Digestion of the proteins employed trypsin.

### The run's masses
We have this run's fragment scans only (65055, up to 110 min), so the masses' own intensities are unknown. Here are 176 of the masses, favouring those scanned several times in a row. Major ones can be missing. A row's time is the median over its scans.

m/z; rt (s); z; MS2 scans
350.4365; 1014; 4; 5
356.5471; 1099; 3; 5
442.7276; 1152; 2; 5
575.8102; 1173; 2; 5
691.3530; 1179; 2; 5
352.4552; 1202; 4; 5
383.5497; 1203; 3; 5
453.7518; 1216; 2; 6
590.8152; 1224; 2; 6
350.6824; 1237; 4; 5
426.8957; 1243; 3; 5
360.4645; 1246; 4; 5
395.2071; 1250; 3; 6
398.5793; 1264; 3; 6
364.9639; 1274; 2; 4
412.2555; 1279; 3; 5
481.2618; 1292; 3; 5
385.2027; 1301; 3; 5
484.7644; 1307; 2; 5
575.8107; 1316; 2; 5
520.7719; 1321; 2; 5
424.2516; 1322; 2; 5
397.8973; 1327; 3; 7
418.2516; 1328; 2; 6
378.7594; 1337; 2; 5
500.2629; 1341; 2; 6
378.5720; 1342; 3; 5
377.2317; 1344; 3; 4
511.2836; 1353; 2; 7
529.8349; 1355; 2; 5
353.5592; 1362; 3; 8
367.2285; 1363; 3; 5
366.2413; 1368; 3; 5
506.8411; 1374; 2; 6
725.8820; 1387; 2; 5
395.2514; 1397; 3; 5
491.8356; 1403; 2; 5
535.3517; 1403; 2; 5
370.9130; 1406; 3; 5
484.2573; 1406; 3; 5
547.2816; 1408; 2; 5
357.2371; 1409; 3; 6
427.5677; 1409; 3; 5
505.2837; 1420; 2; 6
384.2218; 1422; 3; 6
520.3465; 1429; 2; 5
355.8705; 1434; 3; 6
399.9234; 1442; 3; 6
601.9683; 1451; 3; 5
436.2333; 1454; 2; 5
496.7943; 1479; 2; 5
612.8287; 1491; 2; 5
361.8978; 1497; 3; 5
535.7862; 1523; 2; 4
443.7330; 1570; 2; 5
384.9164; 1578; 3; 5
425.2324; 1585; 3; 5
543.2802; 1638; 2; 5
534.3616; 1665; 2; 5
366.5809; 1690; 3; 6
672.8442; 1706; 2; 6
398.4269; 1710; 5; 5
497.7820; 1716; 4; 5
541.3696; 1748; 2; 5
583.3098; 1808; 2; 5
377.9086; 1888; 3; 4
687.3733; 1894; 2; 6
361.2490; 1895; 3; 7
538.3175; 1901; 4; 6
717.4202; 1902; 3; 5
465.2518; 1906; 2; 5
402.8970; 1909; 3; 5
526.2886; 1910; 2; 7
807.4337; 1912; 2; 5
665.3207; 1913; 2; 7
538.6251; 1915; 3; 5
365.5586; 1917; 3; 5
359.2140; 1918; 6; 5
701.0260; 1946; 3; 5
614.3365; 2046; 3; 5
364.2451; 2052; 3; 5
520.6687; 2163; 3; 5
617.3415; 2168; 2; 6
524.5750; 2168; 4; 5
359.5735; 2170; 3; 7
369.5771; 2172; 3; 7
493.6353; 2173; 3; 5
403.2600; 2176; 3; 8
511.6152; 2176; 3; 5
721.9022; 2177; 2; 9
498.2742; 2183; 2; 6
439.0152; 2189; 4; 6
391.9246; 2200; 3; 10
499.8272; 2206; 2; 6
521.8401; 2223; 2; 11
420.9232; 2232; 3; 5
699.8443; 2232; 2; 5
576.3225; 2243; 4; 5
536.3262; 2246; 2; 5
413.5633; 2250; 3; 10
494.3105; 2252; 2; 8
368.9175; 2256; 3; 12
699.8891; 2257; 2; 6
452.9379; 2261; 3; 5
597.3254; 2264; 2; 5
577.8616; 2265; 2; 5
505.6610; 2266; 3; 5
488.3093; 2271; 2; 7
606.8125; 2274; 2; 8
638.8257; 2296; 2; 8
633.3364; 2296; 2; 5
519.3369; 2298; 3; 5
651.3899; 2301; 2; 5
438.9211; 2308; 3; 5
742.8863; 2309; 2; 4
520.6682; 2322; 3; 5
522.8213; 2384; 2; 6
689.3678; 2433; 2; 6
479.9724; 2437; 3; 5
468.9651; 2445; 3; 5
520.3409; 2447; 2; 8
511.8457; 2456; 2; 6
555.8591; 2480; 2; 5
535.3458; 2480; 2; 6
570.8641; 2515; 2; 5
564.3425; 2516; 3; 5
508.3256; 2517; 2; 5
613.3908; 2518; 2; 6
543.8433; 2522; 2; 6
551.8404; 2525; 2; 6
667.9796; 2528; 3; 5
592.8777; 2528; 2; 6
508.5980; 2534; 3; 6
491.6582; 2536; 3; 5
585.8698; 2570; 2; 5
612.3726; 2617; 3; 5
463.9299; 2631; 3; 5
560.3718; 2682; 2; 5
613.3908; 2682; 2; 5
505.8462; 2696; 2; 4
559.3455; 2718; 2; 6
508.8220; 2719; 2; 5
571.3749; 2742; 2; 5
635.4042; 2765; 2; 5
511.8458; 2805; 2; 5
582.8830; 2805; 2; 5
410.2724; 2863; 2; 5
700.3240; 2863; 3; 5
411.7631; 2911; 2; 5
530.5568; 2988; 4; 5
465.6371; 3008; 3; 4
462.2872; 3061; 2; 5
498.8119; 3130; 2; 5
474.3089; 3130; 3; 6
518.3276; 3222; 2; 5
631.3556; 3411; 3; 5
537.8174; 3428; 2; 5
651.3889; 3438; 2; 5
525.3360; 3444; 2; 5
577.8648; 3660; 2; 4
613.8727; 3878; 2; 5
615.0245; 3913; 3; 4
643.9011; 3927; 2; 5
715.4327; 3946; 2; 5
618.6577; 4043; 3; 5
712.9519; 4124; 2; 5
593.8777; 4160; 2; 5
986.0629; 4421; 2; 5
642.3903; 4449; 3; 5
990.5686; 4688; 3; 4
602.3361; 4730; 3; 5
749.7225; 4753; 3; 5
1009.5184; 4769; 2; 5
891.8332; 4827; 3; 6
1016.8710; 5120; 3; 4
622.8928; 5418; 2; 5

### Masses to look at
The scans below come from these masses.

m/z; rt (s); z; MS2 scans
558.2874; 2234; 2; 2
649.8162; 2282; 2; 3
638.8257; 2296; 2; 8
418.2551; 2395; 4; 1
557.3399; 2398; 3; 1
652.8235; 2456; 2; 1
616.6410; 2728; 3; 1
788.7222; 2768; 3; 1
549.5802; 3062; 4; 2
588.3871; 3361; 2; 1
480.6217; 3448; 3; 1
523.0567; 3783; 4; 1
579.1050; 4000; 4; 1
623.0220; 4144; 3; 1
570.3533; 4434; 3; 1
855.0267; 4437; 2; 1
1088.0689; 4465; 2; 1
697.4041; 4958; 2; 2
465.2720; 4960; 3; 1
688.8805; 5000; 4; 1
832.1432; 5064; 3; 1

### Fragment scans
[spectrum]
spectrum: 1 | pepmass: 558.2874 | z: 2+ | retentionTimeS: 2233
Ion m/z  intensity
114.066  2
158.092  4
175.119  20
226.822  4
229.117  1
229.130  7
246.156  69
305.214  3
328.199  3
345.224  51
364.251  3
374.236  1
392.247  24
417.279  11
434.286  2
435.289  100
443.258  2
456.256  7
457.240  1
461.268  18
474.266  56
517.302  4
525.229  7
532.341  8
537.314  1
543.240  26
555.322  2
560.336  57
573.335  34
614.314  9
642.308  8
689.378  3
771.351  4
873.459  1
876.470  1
Interpretation: [+304.2071]-SC[+47.9847]VEVAR
Probability correct: 90%
Interpreted peaks: 246.156 [y(2)], 474.266 [y(4)], 345.224 [y(3)], 573.335 [y(5)], 543.240 [b(2)], 392.247 [b(1)], 175.119 [y(1)], 614.314 [a(3)], 642.308 [b(3)], 229.130 [y(2)-NH3], 525.229 [b(2)-H2O], 456.256 [y(4)-H2O], 158.092 [y(1)-NH3], 771.351 [b(4)], 305.214 [intact tag], 328.199 [y(3)-NH3], 364.251 [a(1)], 555.322 [y(5)-H2O], 229.117 [internal-VE], 457.240 [y(4)-NH3]

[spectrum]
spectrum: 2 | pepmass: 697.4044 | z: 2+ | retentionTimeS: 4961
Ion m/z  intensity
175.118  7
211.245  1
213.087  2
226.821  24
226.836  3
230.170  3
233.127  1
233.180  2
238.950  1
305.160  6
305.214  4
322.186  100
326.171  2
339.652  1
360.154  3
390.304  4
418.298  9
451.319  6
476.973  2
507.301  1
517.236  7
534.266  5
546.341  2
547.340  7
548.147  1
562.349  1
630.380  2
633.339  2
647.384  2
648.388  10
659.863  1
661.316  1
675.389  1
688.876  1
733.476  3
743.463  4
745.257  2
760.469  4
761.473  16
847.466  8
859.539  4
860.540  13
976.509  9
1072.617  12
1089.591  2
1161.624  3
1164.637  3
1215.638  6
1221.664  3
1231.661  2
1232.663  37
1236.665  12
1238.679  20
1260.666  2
Interpretation: [+304.2071]-IETLVPDFR
Probability correct: 99%
Interpreted peaks: 322.186 [y(2)], 761.473 [b(4)], 860.540 [b(5)], 1072.617 [b(7)], 648.388 [b(3)], 418.298 [b(1)], 976.509 [y(8)], 847.466 [y(7)], 517.236 [y(4)-NH3], 547.340 [b(2)], 175.118 [y(1)], 305.160 [y(2)-NH3], 534.266 [y(4)], 305.214 [intact tag], 743.463 [b(4)-H2O], 390.304 [a(1)], 733.476 [a(4)], 360.154 [internal-PDF], 633.339 [y(5)], 630.380 [b(3)-H2O], 213.087 [internal-PD]

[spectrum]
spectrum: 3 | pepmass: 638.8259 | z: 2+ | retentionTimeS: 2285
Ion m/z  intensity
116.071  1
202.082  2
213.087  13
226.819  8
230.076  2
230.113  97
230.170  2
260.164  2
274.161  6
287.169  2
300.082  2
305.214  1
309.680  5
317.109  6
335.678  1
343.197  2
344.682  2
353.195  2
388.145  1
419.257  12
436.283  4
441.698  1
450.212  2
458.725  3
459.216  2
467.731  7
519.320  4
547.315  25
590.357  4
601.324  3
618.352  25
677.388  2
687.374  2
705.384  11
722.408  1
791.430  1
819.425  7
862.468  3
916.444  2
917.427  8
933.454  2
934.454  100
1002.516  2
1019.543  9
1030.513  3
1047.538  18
Interpretation: [+304.2071]-NQASNDLPN
Probability correct: 99%
Interpreted peaks: 934.454 [b(6)], 230.113 [y(2)], 618.352 [b(3)], 547.315 [b(2)], 1047.538 [b(7)], 213.087 [y(2)-NH3], 419.257 [b(1)], 705.384 [b(4)], 1019.543 [a(7)], 917.427 [b(6)-NH3], 819.425 [b(5)], 317.109 [internal-SND], 590.357 [a(3)], 519.320 [a(2)], 1030.513 [b(7)-NH3], 601.324 [b(3)-NH3], 916.444 [b(6)-H2O], 230.076 [internal-ND], 343.197 [y(3)], 687.374 [b(4)-H2O], 202.082 [internal-SN], 677.388 [a(4)], 305.214 [intact tag], 388.145 [internal-ASND], 791.430 [a(5)]

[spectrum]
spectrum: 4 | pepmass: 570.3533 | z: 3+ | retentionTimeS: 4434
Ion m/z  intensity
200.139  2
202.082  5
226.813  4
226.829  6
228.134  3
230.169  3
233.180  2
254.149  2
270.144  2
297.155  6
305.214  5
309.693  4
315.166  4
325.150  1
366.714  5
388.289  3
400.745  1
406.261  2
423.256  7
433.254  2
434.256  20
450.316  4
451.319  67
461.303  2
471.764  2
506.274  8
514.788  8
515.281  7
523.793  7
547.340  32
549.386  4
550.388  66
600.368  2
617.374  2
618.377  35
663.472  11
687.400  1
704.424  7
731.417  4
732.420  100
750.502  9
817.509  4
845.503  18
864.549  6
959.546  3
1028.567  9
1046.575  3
Interpretation: [+304.2071]-EIANINSLVK[+304.2071]
Probability correct: 99%
Interpreted peaks: 732.420 [b(4)], 451.319 [y(1)], 550.388 [y(2)], 618.377 [b(3)], 547.340 [b(2)], 434.256 [b(1)], 845.503 [b(5)], 663.472 [y(3)], 750.502 [y(4)], 1028.567 [b(7)-H2O], 704.424 [a(4)], 297.155 [internal-INS-H2O], 864.549 [y(5)], 305.214 [intact tag], 202.082 [internal-NS], 315.166 [internal-INS], 817.509 [a(5)], 228.134 [internal-NI], 959.546 [b(6)], 1046.575 [b(7)], 200.139 [internal-NI-CO], 406.261 [a(1)], 600.368 [b(3)-H2O]

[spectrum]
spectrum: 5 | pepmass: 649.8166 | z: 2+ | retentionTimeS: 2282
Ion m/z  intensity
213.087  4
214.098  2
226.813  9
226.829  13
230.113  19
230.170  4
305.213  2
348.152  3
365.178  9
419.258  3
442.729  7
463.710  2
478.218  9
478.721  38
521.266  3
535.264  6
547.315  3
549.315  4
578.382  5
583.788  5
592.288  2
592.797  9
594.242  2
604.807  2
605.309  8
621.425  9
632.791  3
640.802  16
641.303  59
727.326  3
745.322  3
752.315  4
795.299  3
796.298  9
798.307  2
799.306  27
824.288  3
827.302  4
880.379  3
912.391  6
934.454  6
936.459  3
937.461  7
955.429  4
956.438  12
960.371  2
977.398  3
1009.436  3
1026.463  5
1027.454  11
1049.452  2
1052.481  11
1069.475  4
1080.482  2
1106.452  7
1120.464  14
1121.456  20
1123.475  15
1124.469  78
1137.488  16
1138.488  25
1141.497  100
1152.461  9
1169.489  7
Relative to scan 3, this peptide measures about 21.98 Da heavier. Recurring here: scan 3's b(1), b(2) and y(2). Moved by the same mass: scan 3's b(6) to 956.438.
Interpretation: [+304.2071]-NQASNDLPN and a sodium ion in place of a proton (+21.982 Da), position not fixed by the fragments
Probability correct: 65%
Interpreted peaks: 641.303 [parent-NH3²⁺], 230.113 [y(2)], 640.802 [parent-H2O²⁺], 956.438 [b(6)], 1052.481 [b(7)-NH3], 752.315 [y(7)], 213.087 [y(2)-NH3], 880.379 [y(8)], 419.258 [b(1)], 547.315 [b(2)], 305.213 [intact tag], 594.242 [y(5)]

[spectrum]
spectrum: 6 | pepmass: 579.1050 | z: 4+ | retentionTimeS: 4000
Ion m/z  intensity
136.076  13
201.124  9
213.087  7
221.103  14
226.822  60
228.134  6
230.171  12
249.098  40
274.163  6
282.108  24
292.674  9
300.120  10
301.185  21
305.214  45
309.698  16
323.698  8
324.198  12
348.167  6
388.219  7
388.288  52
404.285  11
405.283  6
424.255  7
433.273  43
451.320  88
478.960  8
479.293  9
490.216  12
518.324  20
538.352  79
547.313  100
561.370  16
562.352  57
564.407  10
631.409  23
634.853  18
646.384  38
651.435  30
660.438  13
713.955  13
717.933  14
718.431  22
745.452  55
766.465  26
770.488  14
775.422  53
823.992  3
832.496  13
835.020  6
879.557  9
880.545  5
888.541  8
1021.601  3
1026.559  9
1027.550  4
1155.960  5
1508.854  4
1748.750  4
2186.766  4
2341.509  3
Interpretation: [+304.2071]-QNVELNK[+304.2071]LDLSK[+304.2071]
Probability correct: 99%
Interpreted peaks: 547.313 [b(2)], 451.320 [y(1)], 538.352 [y(2)], 775.422 [b(4)], 305.214 [intact tag], 433.273 [b(1)], 646.384 [b(3)], 651.435 [y(3)], 766.465 [y(4)], 718.431 [b(7)²⁺ M+1], 717.933 [b(7)²⁺], 660.438 [internal-LNK[+304.2071]], 879.557 [y(5)], 888.541 [b(10)²⁺], 405.283 [a(1)]

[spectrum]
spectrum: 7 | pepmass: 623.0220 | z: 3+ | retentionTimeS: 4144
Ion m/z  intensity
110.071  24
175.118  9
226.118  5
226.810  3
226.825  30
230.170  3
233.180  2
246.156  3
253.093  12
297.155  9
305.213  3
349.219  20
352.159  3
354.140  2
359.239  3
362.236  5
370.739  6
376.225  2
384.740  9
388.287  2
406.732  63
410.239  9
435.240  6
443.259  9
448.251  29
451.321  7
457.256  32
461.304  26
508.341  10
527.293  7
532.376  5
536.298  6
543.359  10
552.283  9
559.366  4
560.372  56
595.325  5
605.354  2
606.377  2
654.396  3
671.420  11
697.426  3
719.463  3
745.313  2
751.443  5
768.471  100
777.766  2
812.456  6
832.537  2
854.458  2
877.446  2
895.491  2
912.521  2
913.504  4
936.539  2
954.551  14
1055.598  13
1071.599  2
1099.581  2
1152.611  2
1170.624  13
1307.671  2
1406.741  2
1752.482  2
Interpretation: [+304.2071]-GVVHDTWPQALIAR
Probability correct: 99%
Interpreted peaks: 768.471 [y(7)], 406.732 [b(5)²⁺], 560.372 [b(3)], 457.256 [b(6)²⁺], 448.251 [b(6)-H2O²⁺], 461.304 [b(2)], 110.071 [H immonium], 349.219 [b(4)²⁺], 954.551 [y(8)], 1170.624 [y(10)], 1055.598 [y(9)], 253.093 [internal-HD], 671.420 [y(6)], 543.359 [y(5)], 384.740 [y(7)²⁺], 175.118 [y(1)], 410.239 [internal-PQAL], 297.155 [internal-PQA], 812.456 [b(5)], 751.443 [y(7)-NH3], 226.118 [internal-PQ], 532.376 [a(3)], 362.236 [b(1)], 913.504 [b(6)], 697.426 [b(4)], 654.396 [y(6)-NH3], 305.213 [intact tag], 352.159 [internal-VHD], 359.239 [y(3)], 246.156 [y(2)], 376.225 [y(7)-NH3²⁺], 1307.671 [y(11)], 895.491 [b(6)-H2O], 354.140 [internal-HDT], 1099.581 [b(7)], 1152.611 [y(10)-H2O], 1406.741 [y(12)]

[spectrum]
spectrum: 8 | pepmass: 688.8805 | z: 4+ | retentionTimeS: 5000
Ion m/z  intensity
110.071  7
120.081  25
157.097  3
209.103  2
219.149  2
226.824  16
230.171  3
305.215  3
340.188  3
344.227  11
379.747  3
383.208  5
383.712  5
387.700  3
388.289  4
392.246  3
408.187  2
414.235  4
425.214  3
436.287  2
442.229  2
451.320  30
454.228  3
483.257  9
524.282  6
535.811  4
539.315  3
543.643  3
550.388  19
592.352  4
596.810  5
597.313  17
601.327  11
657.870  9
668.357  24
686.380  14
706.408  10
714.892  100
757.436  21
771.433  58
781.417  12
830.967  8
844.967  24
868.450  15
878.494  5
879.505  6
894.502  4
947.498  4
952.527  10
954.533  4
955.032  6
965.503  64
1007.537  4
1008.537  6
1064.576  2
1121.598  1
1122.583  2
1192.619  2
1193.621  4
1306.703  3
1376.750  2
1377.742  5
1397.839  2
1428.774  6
Interpretation: [+304.2071]-EREPNITGLGGIFVPSSGIVSYR
Probability correct: 99%
Interpreted peaks: 714.892 [b(11)²⁺], 965.503 [y(9)], 771.433 [b(12)²⁺], 120.081 [F immonium], 844.967 [b(13)²⁺], 597.313 [y(11)-H2O²⁺], 868.450 [y(8)], 686.380 [b(10)²⁺], 781.417 [y(7)], 601.327 [b(8)²⁺], 483.257 [y(9)²⁺], 657.870 [b(9)²⁺], 524.282 [y(4)], 1428.774 [b(11)], 947.498 [y(9)-H2O], 1193.621 [y(11)-H2O], 894.502 [b(14)²⁺], 454.228 [internal-EPNI], 1306.703 [y(12)-H2O], 425.214 [y(3)], 305.215 [intact tag], 1064.576 [y(10)], 408.187 [y(3)-NH3], 442.229 [internal-PSSGI], 1376.750 [parent²⁺]
Probable second peptide in the scan: [+304.2071]-SFEPLENALAHVK[+304.2071] (3+), giving 451.320 [y(1)], 539.315 [b(2)], 550.388 [y(2)], 668.357 [b(3)], 878.494 [b(5)], 1007.537 [b(6)], 1192.619 [b(8)]

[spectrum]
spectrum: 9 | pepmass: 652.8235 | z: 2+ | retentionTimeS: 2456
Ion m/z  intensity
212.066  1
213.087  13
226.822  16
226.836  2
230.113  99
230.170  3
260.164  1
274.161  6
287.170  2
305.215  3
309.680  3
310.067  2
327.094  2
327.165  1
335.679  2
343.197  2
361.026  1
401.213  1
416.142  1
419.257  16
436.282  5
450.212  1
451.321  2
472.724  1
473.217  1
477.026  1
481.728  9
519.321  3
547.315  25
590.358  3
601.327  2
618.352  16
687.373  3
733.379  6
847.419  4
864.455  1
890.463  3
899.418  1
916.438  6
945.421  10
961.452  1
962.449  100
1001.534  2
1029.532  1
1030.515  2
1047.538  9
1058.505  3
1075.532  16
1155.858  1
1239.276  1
Compared with scan 3, the neutral mass is about 28.00 Da heavier. Shared peaks include scan 3's b(1), b(2), b(3), y(2) and y(3). Moved by the same mass: that scan's b(4) to 733.379, b(5) to 847.419, b(6) to 962.449, b(7) to 1075.532.
Interpretation: [+304.2071]-NQAS[+27.9949]NDLPN
Probability correct: 90%
Interpreted peaks: 962.449 [b(6)], 230.113 [y(2)], 547.315 [b(2)], 618.352 [b(3)], 419.257 [b(1)], 1075.532 [b(7)], 213.087 [y(2)-NH3], 945.421 [b(6)-NH3], 1047.538 [a(7)], 733.379 [b(4)], 847.419 [b(5)], 590.358 [a(3)], 519.321 [a(2)], 305.215 [intact tag], 1058.505 [b(7)-NH3], 601.327 [b(3)-NH3], 343.197 [y(3)], 416.142 [internal-AS[+27.9949]ND]

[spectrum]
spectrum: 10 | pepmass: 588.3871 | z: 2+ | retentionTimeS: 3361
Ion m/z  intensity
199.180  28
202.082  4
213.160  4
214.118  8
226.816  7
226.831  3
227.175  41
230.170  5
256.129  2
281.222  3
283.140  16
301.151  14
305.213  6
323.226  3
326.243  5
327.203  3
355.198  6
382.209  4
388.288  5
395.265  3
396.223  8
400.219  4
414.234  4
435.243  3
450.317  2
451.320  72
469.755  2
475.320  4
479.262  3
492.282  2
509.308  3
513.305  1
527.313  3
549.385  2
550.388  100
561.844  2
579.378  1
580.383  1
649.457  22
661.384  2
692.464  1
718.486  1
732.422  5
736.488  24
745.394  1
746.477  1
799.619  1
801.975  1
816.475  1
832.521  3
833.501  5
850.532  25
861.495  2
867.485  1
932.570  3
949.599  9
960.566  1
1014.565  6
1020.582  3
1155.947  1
Interpretation: ILVNSVVK[+304.2071]
Probability correct: 99%
Interpreted peaks: 550.388 [y(2)], 451.320 [y(1)], 227.175 [b(2)], 199.180 [a(2)], 850.532 [y(5)], 736.488 [y(4)], 649.457 [y(3)], 283.140 [internal-VNS-H2O], 301.151 [internal-VNS], 949.599 [y(6)], 214.118 [internal-VN], 305.213 [intact tag], 833.501 [y(5)-NH3], 326.243 [b(3)], 213.160 [internal-LV], 414.234 [internal-LVNS], 400.219 [internal-VNSV], 202.082 [internal-NS], 509.308 [b(5)-H2O], 327.203 [internal-LVN], 932.570 [y(6)-NH3], 832.521 [y(5)-H2O], 527.313 [b(5)], 579.378 [parent-H2O²⁺]

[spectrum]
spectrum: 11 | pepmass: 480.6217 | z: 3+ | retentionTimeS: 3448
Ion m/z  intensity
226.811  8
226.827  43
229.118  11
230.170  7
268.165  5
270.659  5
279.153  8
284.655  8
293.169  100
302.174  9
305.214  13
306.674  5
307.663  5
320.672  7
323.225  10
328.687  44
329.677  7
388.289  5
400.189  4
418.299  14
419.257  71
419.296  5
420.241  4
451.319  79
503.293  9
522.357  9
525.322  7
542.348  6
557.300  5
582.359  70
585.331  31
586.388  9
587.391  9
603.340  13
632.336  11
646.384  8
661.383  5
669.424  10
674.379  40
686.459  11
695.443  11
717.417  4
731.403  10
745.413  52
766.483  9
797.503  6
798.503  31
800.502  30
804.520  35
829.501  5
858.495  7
Interpretation: [+304.2071]-NPSAALMK[+304.2071]
Probability correct: 99%
Interpreted peaks: 451.319 [y(1)], 419.257 [b(1)], 582.359 [y(2)], 745.413 [b(5)], 674.379 [b(4)], 585.331 [b(3)-H2O], 305.214 [intact tag], 603.340 [b(3)], 695.443 [y(3)], 766.483 [y(4)], 646.384 [a(4)], 858.495 [b(6)], 717.417 [a(5)]

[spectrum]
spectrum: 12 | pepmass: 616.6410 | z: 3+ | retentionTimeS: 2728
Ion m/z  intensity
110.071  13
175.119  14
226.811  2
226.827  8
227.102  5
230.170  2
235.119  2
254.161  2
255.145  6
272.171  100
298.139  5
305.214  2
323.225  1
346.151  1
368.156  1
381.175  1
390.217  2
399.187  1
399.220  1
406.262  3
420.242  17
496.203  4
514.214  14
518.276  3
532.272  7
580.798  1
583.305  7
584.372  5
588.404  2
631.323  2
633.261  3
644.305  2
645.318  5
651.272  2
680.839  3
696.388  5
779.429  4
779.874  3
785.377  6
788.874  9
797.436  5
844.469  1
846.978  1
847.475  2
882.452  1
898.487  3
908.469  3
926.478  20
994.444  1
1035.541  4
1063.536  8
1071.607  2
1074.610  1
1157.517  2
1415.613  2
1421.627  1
Interpretation: [+304.2071]-N[+0.9840]YLTEHPEATDPR
Probability correct: 99%
Interpreted peaks: 272.171 [y(2)], 926.478 [b(5)], 420.242 [b(1)], 175.119 [y(1)], 514.214 [internal-PEATD], 110.071 [H immonium], 788.874 [b(11)²⁺], 1063.536 [b(6)], 583.305 [b(2)], 532.272 [b(6)²⁺], 255.145 [y(2)-NH3], 785.377 [y(7)], 227.102 [internal-PE], 645.318 [b(8)²⁺], 797.436 [b(4)], 298.139 [internal-PEA], 696.388 [b(3)], 779.429 [b(4)-H2O], 1035.541 [a(6)], 680.839 [b(9)²⁺], 898.487 [a(5)], 779.874 [b(11)-H2O²⁺], 908.469 [b(5)-H2O], 254.161 [y(2)-H2O], 235.119 [internal-HP], 305.214 [intact tag], 580.798 [b(7)²⁺], 399.187 [internal-PEAT], 368.156 [internal-TEH]

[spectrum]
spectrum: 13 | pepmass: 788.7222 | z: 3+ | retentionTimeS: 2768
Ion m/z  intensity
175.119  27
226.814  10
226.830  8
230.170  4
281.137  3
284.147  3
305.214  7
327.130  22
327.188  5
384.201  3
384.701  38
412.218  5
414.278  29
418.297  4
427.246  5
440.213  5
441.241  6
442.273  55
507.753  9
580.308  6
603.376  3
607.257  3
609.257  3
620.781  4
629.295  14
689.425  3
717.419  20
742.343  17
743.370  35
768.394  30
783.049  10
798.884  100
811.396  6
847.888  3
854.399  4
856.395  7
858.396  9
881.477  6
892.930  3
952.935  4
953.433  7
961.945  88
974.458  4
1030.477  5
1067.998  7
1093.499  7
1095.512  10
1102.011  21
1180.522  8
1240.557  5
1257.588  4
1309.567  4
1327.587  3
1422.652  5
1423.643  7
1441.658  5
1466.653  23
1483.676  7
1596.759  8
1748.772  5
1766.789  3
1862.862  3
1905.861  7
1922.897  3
Interpretation: [+304.2071]-HPNDIPENERDYYLER
Probability correct: 99%
Interpreted peaks: 798.884 [y(12)²⁺], 961.945 [y(15)²⁺], 442.273 [b(1)], 384.701 [b(4)²⁺], 743.370 [y(5)], 768.394 [b(4)], 414.278 [a(1)], 175.119 [y(1)], 1466.653 [y(11)-NH3], 327.130 [internal-PND], 742.343 [y(11)²⁺], 629.295 [y(9)²⁺], 1095.512 [b(15)²⁺], 783.049 [parent-NH3³⁺], 507.753 [y(7)²⁺], 858.396 [y(6)], 1596.759 [y(12)], 305.214 [intact tag], 1905.861 [y(15)-NH3], 1483.676 [y(11)], 856.395 [y(13)²⁺], 953.433 [y(15)-NH3²⁺], 811.396 [b(11)²⁺], 441.241 [b(5)²⁺], 881.477 [b(5)], 580.308 [y(4)], 440.213 [internal-PNDI], 327.188 [b(3)²⁺], 1240.557 [y(9)-NH3], 620.781 [y(9)-NH3²⁺], 974.458 [b(13)²⁺], 952.935 [y(15)-H2O²⁺], 1257.588 [y(9)], 892.930 [b(12)²⁺], 1922.897 [y(15)], 847.888 [y(13)-NH3²⁺]

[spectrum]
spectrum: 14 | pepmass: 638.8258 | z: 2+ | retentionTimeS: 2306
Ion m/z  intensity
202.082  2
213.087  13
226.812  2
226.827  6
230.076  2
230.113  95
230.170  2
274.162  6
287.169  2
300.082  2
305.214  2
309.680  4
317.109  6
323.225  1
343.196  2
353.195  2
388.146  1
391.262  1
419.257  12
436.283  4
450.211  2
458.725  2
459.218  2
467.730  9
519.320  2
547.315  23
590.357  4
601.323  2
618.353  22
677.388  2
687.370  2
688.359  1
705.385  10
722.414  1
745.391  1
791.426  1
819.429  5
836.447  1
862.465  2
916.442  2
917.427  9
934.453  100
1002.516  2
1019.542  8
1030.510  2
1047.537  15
Same precursor as scan 3 and at about the same time. Recurring here: scan 3's b(2), b(3), b(4), b(5), b(6), b(7), y(2) and y(3).
Interpretation: [+304.2071]-NQASNDLPN
Probability correct: 99%
Interpreted peaks: 934.453 [b(6)], 230.113 [y(2)], 547.315 [b(2)], 618.353 [b(3)], 1047.537 [b(7)], 213.087 [y(2)-NH3], 419.257 [b(1)], 705.385 [b(4)], 917.427 [b(6)-NH3], 1019.542 [a(7)], 317.109 [internal-SND], 819.429 [b(5)], 590.357 [a(3)], 230.076 [internal-ND], 519.320 [a(2)], 1030.510 [b(7)-NH3], 687.370 [b(4)-H2O], 916.442 [b(6)-H2O], 601.323 [b(3)-NH3], 343.196 [y(3)], 202.082 [internal-SN], 677.388 [a(4)], 305.214 [intact tag], 388.146 [internal-ASND], 391.262 [a(1)], 688.359 [b(4)-NH3]

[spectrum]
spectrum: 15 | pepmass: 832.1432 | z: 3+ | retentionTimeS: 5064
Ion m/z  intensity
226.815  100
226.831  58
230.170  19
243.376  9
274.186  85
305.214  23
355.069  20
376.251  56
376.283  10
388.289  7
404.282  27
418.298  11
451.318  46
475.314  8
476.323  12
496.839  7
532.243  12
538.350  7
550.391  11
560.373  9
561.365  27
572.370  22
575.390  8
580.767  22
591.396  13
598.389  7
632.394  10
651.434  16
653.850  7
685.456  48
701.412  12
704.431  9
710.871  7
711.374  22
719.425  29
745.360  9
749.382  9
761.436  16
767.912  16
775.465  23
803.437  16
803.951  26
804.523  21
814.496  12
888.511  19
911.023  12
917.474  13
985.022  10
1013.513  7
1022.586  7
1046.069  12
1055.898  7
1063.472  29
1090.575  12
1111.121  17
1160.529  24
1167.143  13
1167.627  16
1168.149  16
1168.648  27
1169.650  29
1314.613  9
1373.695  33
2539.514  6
Interpretation: [+304.2071]-VGVK[+304.2071]EPWSDLTATLDVR
Probability correct: 99%
Interpreted peaks: 274.186 [y(2)], 1373.695 [y(12)], 404.282 [b(1)], 561.365 [b(5)²⁺], 803.951 [b(9)²⁺], 305.214 [intact tag], 888.511 [y(8)], 1111.121 [b(15)²⁺], 911.023 [b(11)²⁺], 1046.069 [y(16)²⁺], 1090.575 [y(10)], 376.283 [a(1)], 560.373 [b(3)], 496.839 [b(4)²⁺]

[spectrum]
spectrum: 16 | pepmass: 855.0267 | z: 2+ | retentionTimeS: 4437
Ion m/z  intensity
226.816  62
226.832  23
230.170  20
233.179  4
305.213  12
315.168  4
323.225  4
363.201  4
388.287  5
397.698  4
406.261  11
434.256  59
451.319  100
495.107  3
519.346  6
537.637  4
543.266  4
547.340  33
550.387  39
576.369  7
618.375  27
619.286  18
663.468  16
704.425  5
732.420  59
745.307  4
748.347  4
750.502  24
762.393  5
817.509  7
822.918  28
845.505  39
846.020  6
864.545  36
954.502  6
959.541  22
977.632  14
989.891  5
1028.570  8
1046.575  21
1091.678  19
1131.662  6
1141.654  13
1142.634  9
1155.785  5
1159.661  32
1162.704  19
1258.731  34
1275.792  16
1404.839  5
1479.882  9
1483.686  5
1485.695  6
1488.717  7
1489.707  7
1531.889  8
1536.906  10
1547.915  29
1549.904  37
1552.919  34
Same neutral mass as scan 4, in a different charge state and at about the same time. Shared peaks include that scan's b(5), b(6), b(7), y(1), y(2), y(3), y(4) and y(5).
Interpretation: [+304.2071]-EIANINSLVK[+304.2071]
Probability correct: 99%
Interpreted peaks: 451.319 [y(1)], 434.256 [b(1)], 732.420 [b(4)], 550.387 [y(2)], 845.505 [b(5)], 864.545 [y(5)], 1258.731 [b(9)], 547.340 [b(2)], 1159.661 [b(8)], 618.375 [b(3)], 750.502 [y(4)], 959.541 [b(6)], 1046.575 [b(7)], 1162.704 [y(8)], 1091.678 [y(7)], 663.468 [y(3)], 1275.792 [y(9)], 977.632 [y(6)], 1141.654 [b(8)-H2O], 305.213 [intact tag], 406.261 [a(1)], 1142.634 [b(8)-NH3], 1028.570 [b(7)-H2O], 817.509 [a(5)], 519.346 [a(2)], 846.020 [parent-H2O²⁺], 1131.662 [a(8)], 704.425 [a(4)], 315.168 [internal-INS]

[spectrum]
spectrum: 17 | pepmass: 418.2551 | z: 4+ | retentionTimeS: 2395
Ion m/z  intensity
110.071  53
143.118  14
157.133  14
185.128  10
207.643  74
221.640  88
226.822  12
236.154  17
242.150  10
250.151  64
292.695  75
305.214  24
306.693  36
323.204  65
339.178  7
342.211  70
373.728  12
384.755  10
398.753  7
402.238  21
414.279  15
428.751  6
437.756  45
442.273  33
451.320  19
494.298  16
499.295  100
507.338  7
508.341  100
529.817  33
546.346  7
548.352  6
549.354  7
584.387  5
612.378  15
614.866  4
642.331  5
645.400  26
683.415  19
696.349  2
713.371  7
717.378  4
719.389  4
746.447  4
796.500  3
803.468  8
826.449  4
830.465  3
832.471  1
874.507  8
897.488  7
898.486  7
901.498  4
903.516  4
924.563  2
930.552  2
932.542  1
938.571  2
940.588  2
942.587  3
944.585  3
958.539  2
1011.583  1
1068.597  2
Interpretation: [+304.2071]-HGIAIAGTHGK[+304.2071]
Probability correct: 99%
Interpreted peaks: 508.341 [y(2)], 499.295 [b(2)], 221.640 [b(1)²⁺], 342.211 [b(4)²⁺], 323.204 [y(3)²⁺], 250.151 [b(2)²⁺], 110.071 [H immonium], 437.756 [y(6)²⁺], 306.693 [b(3)²⁺], 442.273 [b(1)], 529.817 [y(8)²⁺], 645.400 [y(3)], 305.214 [intact tag], 402.238 [y(5)²⁺], 451.320 [y(1)], 683.415 [b(4)], 494.298 [y(7)²⁺], 612.378 [b(3)], 414.279 [a(1)], 157.133 [internal-IA-CO], 373.728 [y(4)²⁺], 242.150 [internal-GIA], 185.128 [internal-IA], 803.468 [y(5)], 874.507 [y(6)], 398.753 [b(5)²⁺], 428.751 [y(6)-H2O²⁺], 584.387 [a(3)], 614.866 [y(10)²⁺], 746.447 [y(4)], 796.500 [b(5)], 924.563 [b(7)]

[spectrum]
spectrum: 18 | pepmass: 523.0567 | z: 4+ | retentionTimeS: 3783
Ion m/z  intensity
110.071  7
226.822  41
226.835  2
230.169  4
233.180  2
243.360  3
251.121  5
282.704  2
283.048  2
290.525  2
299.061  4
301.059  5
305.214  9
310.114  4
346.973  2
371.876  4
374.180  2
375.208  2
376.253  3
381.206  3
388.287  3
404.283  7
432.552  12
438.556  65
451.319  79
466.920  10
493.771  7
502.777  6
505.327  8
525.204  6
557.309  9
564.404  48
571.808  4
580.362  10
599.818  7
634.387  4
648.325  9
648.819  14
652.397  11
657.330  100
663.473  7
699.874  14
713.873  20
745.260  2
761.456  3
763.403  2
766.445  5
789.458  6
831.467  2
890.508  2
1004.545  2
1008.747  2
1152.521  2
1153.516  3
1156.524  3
Interpretation: [+304.2071]-VTFHTNHGDIVIK[+304.2071]
Probability correct: 99%
Interpreted peaks: 657.330 [b(9)²⁺], 451.319 [y(1)], 438.556 [b(9)³⁺], 564.404 [y(2)], 713.873 [b(10)²⁺], 648.819 [b(9)-NH3²⁺], 652.397 [b(3)], 648.325 [b(9)-H2O²⁺], 305.214 [intact tag], 505.327 [b(2)], 110.071 [H immonium], 404.283 [b(1)], 599.818 [b(8)²⁺], 663.473 [y(3)], 493.771 [b(6)-H2O²⁺], 502.777 [b(6)²⁺], 789.458 [b(4)], 634.387 [b(3)-H2O], 310.114 [internal-HGD], 381.206 [b(7)³⁺], 890.508 [b(5)], 1004.545 [b(6)], 763.403 [b(11)²⁺], 282.704 [y(2)²⁺]

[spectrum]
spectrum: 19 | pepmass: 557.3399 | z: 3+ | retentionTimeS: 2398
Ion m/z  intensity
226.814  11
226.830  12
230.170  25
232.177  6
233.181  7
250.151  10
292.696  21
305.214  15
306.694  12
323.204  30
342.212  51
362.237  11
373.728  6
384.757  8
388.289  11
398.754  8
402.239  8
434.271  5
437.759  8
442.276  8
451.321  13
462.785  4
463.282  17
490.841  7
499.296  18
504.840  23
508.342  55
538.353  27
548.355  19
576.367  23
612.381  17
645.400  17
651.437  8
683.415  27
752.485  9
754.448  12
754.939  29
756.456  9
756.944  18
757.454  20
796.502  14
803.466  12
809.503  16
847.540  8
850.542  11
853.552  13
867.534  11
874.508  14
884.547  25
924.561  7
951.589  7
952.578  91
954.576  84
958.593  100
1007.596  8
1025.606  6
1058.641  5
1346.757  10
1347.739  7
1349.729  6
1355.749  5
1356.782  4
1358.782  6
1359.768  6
Same neutral mass as scan 17, at another charge and at about the same time. Recurring here: that scan's y(2), y(3), y(3)²⁺, y(4)²⁺, y(5), y(5)²⁺, y(6) and y(6)²⁺.
Interpretation: [+304.2071]-HGIAIAGTHGK[+304.2071]
Probability correct: 99%
Interpreted peaks: 508.342 [y(2)], 342.212 [b(4)²⁺], 323.204 [y(3)²⁺], 683.415 [b(4)], 499.296 [b(2)], 645.400 [y(3)], 612.381 [b(3)], 305.214 [intact tag], 796.502 [b(5)], 874.508 [y(6)], 451.321 [y(1)], 306.694 [b(3)²⁺], 803.466 [y(5)], 867.534 [b(6)], 250.151 [b(2)²⁺], 402.239 [y(5)²⁺], 442.276 [b(1)], 398.754 [b(5)²⁺], 437.759 [y(6)²⁺], 1007.596 [b(8)-H2O], 924.561 [b(7)], 373.728 [y(4)²⁺], 1025.606 [b(8)], 434.271 [b(6)²⁺], 1058.641 [y(8)], 462.785 [b(7)²⁺]

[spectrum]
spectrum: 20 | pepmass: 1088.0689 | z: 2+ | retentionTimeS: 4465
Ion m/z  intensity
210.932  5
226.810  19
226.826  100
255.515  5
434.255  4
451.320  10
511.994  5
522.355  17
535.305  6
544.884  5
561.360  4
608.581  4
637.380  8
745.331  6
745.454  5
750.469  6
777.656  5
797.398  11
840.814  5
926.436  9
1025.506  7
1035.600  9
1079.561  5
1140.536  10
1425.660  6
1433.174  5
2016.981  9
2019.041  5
Interpretation: [+304.2071]-ETFDEVDGIDIDAK[+304.2071]
Probability correct: 99%
Interpreted peaks: 522.355 [y(2)], 797.398 [b(4)], 1140.536 [b(7)], 451.320 [y(1)], 926.436 [b(5)], 1035.600 [y(7)], 637.380 [y(3)], 1025.506 [b(6)], 1425.660 [b(10)], 750.469 [y(4)], 535.305 [b(2)], 1079.561 [parent-NH3²⁺], 434.255 [b(1)]

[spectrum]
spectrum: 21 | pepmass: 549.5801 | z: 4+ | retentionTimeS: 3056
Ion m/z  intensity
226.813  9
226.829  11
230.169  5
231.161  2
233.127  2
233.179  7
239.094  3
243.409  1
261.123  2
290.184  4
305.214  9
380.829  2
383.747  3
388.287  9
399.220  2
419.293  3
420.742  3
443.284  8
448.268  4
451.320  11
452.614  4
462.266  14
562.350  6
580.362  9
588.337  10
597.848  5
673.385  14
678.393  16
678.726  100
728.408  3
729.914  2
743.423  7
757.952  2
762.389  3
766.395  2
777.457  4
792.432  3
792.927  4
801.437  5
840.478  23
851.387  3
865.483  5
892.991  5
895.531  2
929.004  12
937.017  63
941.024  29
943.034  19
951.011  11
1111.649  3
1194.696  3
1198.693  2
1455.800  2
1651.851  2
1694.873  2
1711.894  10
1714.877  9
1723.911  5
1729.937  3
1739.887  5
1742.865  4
Interpretation: [+304.2071]-RYGIEK[+304.2071]PYEK[+304.2071]
Probability correct: 99%
Interpreted peaks: 840.478 [y(4)], 462.266 [b(5)²⁺], 451.320 [y(1)], 580.362 [y(2)], 305.214 [intact tag], 743.423 [y(3)], 562.350 [y(2)-H2O], 777.457 [b(4)-NH3], 452.614 [b(6)³⁺], 420.742 [y(4)²⁺], 231.161 [b(1)²⁺], 757.952 [y(7)²⁺]

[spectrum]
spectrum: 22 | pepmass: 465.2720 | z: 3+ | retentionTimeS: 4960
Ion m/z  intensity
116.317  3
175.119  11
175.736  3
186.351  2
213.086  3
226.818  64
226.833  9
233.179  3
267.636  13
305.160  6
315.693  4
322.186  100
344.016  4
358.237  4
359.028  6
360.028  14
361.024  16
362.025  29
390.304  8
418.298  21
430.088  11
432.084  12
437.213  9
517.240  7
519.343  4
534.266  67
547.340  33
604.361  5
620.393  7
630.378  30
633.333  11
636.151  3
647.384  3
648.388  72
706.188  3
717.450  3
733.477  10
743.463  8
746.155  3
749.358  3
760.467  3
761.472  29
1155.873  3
The same neutral mass as scan 2, at another charge and at about the same time. Shared peaks include scan 2's b(1), b(2), b(3), b(4), y(1), y(2), y(4) and y(5).
Interpretation: [+304.2071]-IETLVPDFR
Probability correct: 99%
Interpreted peaks: 322.186 [y(2)], 648.388 [b(3)], 534.266 [y(4)], 547.340 [b(2)], 630.378 [b(3)-H2O], 761.472 [b(4)], 418.298 [b(1)], 267.636 [y(4)²⁺], 633.333 [y(5)], 175.119 [y(1)], 733.477 [a(4)], 437.213 [y(3)], 743.463 [b(4)-H2O], 390.304 [a(1)], 620.393 [a(3)], 517.240 [y(4)-NH3], 305.160 [y(2)-NH3], 519.343 [a(2)], 213.086 [internal-PD]

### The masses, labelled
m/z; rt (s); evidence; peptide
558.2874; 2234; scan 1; [+304.2071]-SC[+47.9847]VEVAR
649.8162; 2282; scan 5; [+304.2071]-NQASNDLPN and a sodium ion in place of a proton (+21.982 Da), position not fixed by the fragments (uncertain)
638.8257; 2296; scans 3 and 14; [+304.2071]-NQASNDLPN
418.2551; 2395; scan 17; [+304.2071]-HGIAIAGTHGK[+304.2071]
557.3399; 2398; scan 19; [+304.2071]-HGIAIAGTHGK[+304.2071]
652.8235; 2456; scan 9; [+304.2071]-NQAS[+27.9949]NDLPN
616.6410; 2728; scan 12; [+304.2071]-N[+0.9840]YLTEHPEATDPR
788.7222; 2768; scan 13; [+304.2071]-HPNDIPENERDYYLER
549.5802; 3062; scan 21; [+304.2071]-RYGIEK[+304.2071]PYEK[+304.2071]
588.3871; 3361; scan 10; ILVNSVVK[+304.2071]
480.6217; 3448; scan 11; [+304.2071]-NPSAALMK[+304.2071]
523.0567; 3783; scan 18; [+304.2071]-VTFHTNHGDIVIK[+304.2071]
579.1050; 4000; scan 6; [+304.2071]-QNVELNK[+304.2071]LDLSK[+304.2071]
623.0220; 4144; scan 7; [+304.2071]-GVVHDTWPQALIAR
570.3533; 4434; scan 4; [+304.2071]-EIANINSLVK[+304.2071]
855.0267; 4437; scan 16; [+304.2071]-EIANINSLVK[+304.2071]
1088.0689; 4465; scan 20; [+304.2071]-ETFDEVDGIDIDAK[+304.2071]
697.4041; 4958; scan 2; [+304.2071]-IETLVPDFR
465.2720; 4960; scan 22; [+304.2071]-IETLVPDFR
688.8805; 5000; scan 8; [+304.2071]-EREPNITGLGGIFVPSSGIVSYR
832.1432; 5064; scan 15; [+304.2071]-VGVK[+304.2071]EPWSDLTATLDVR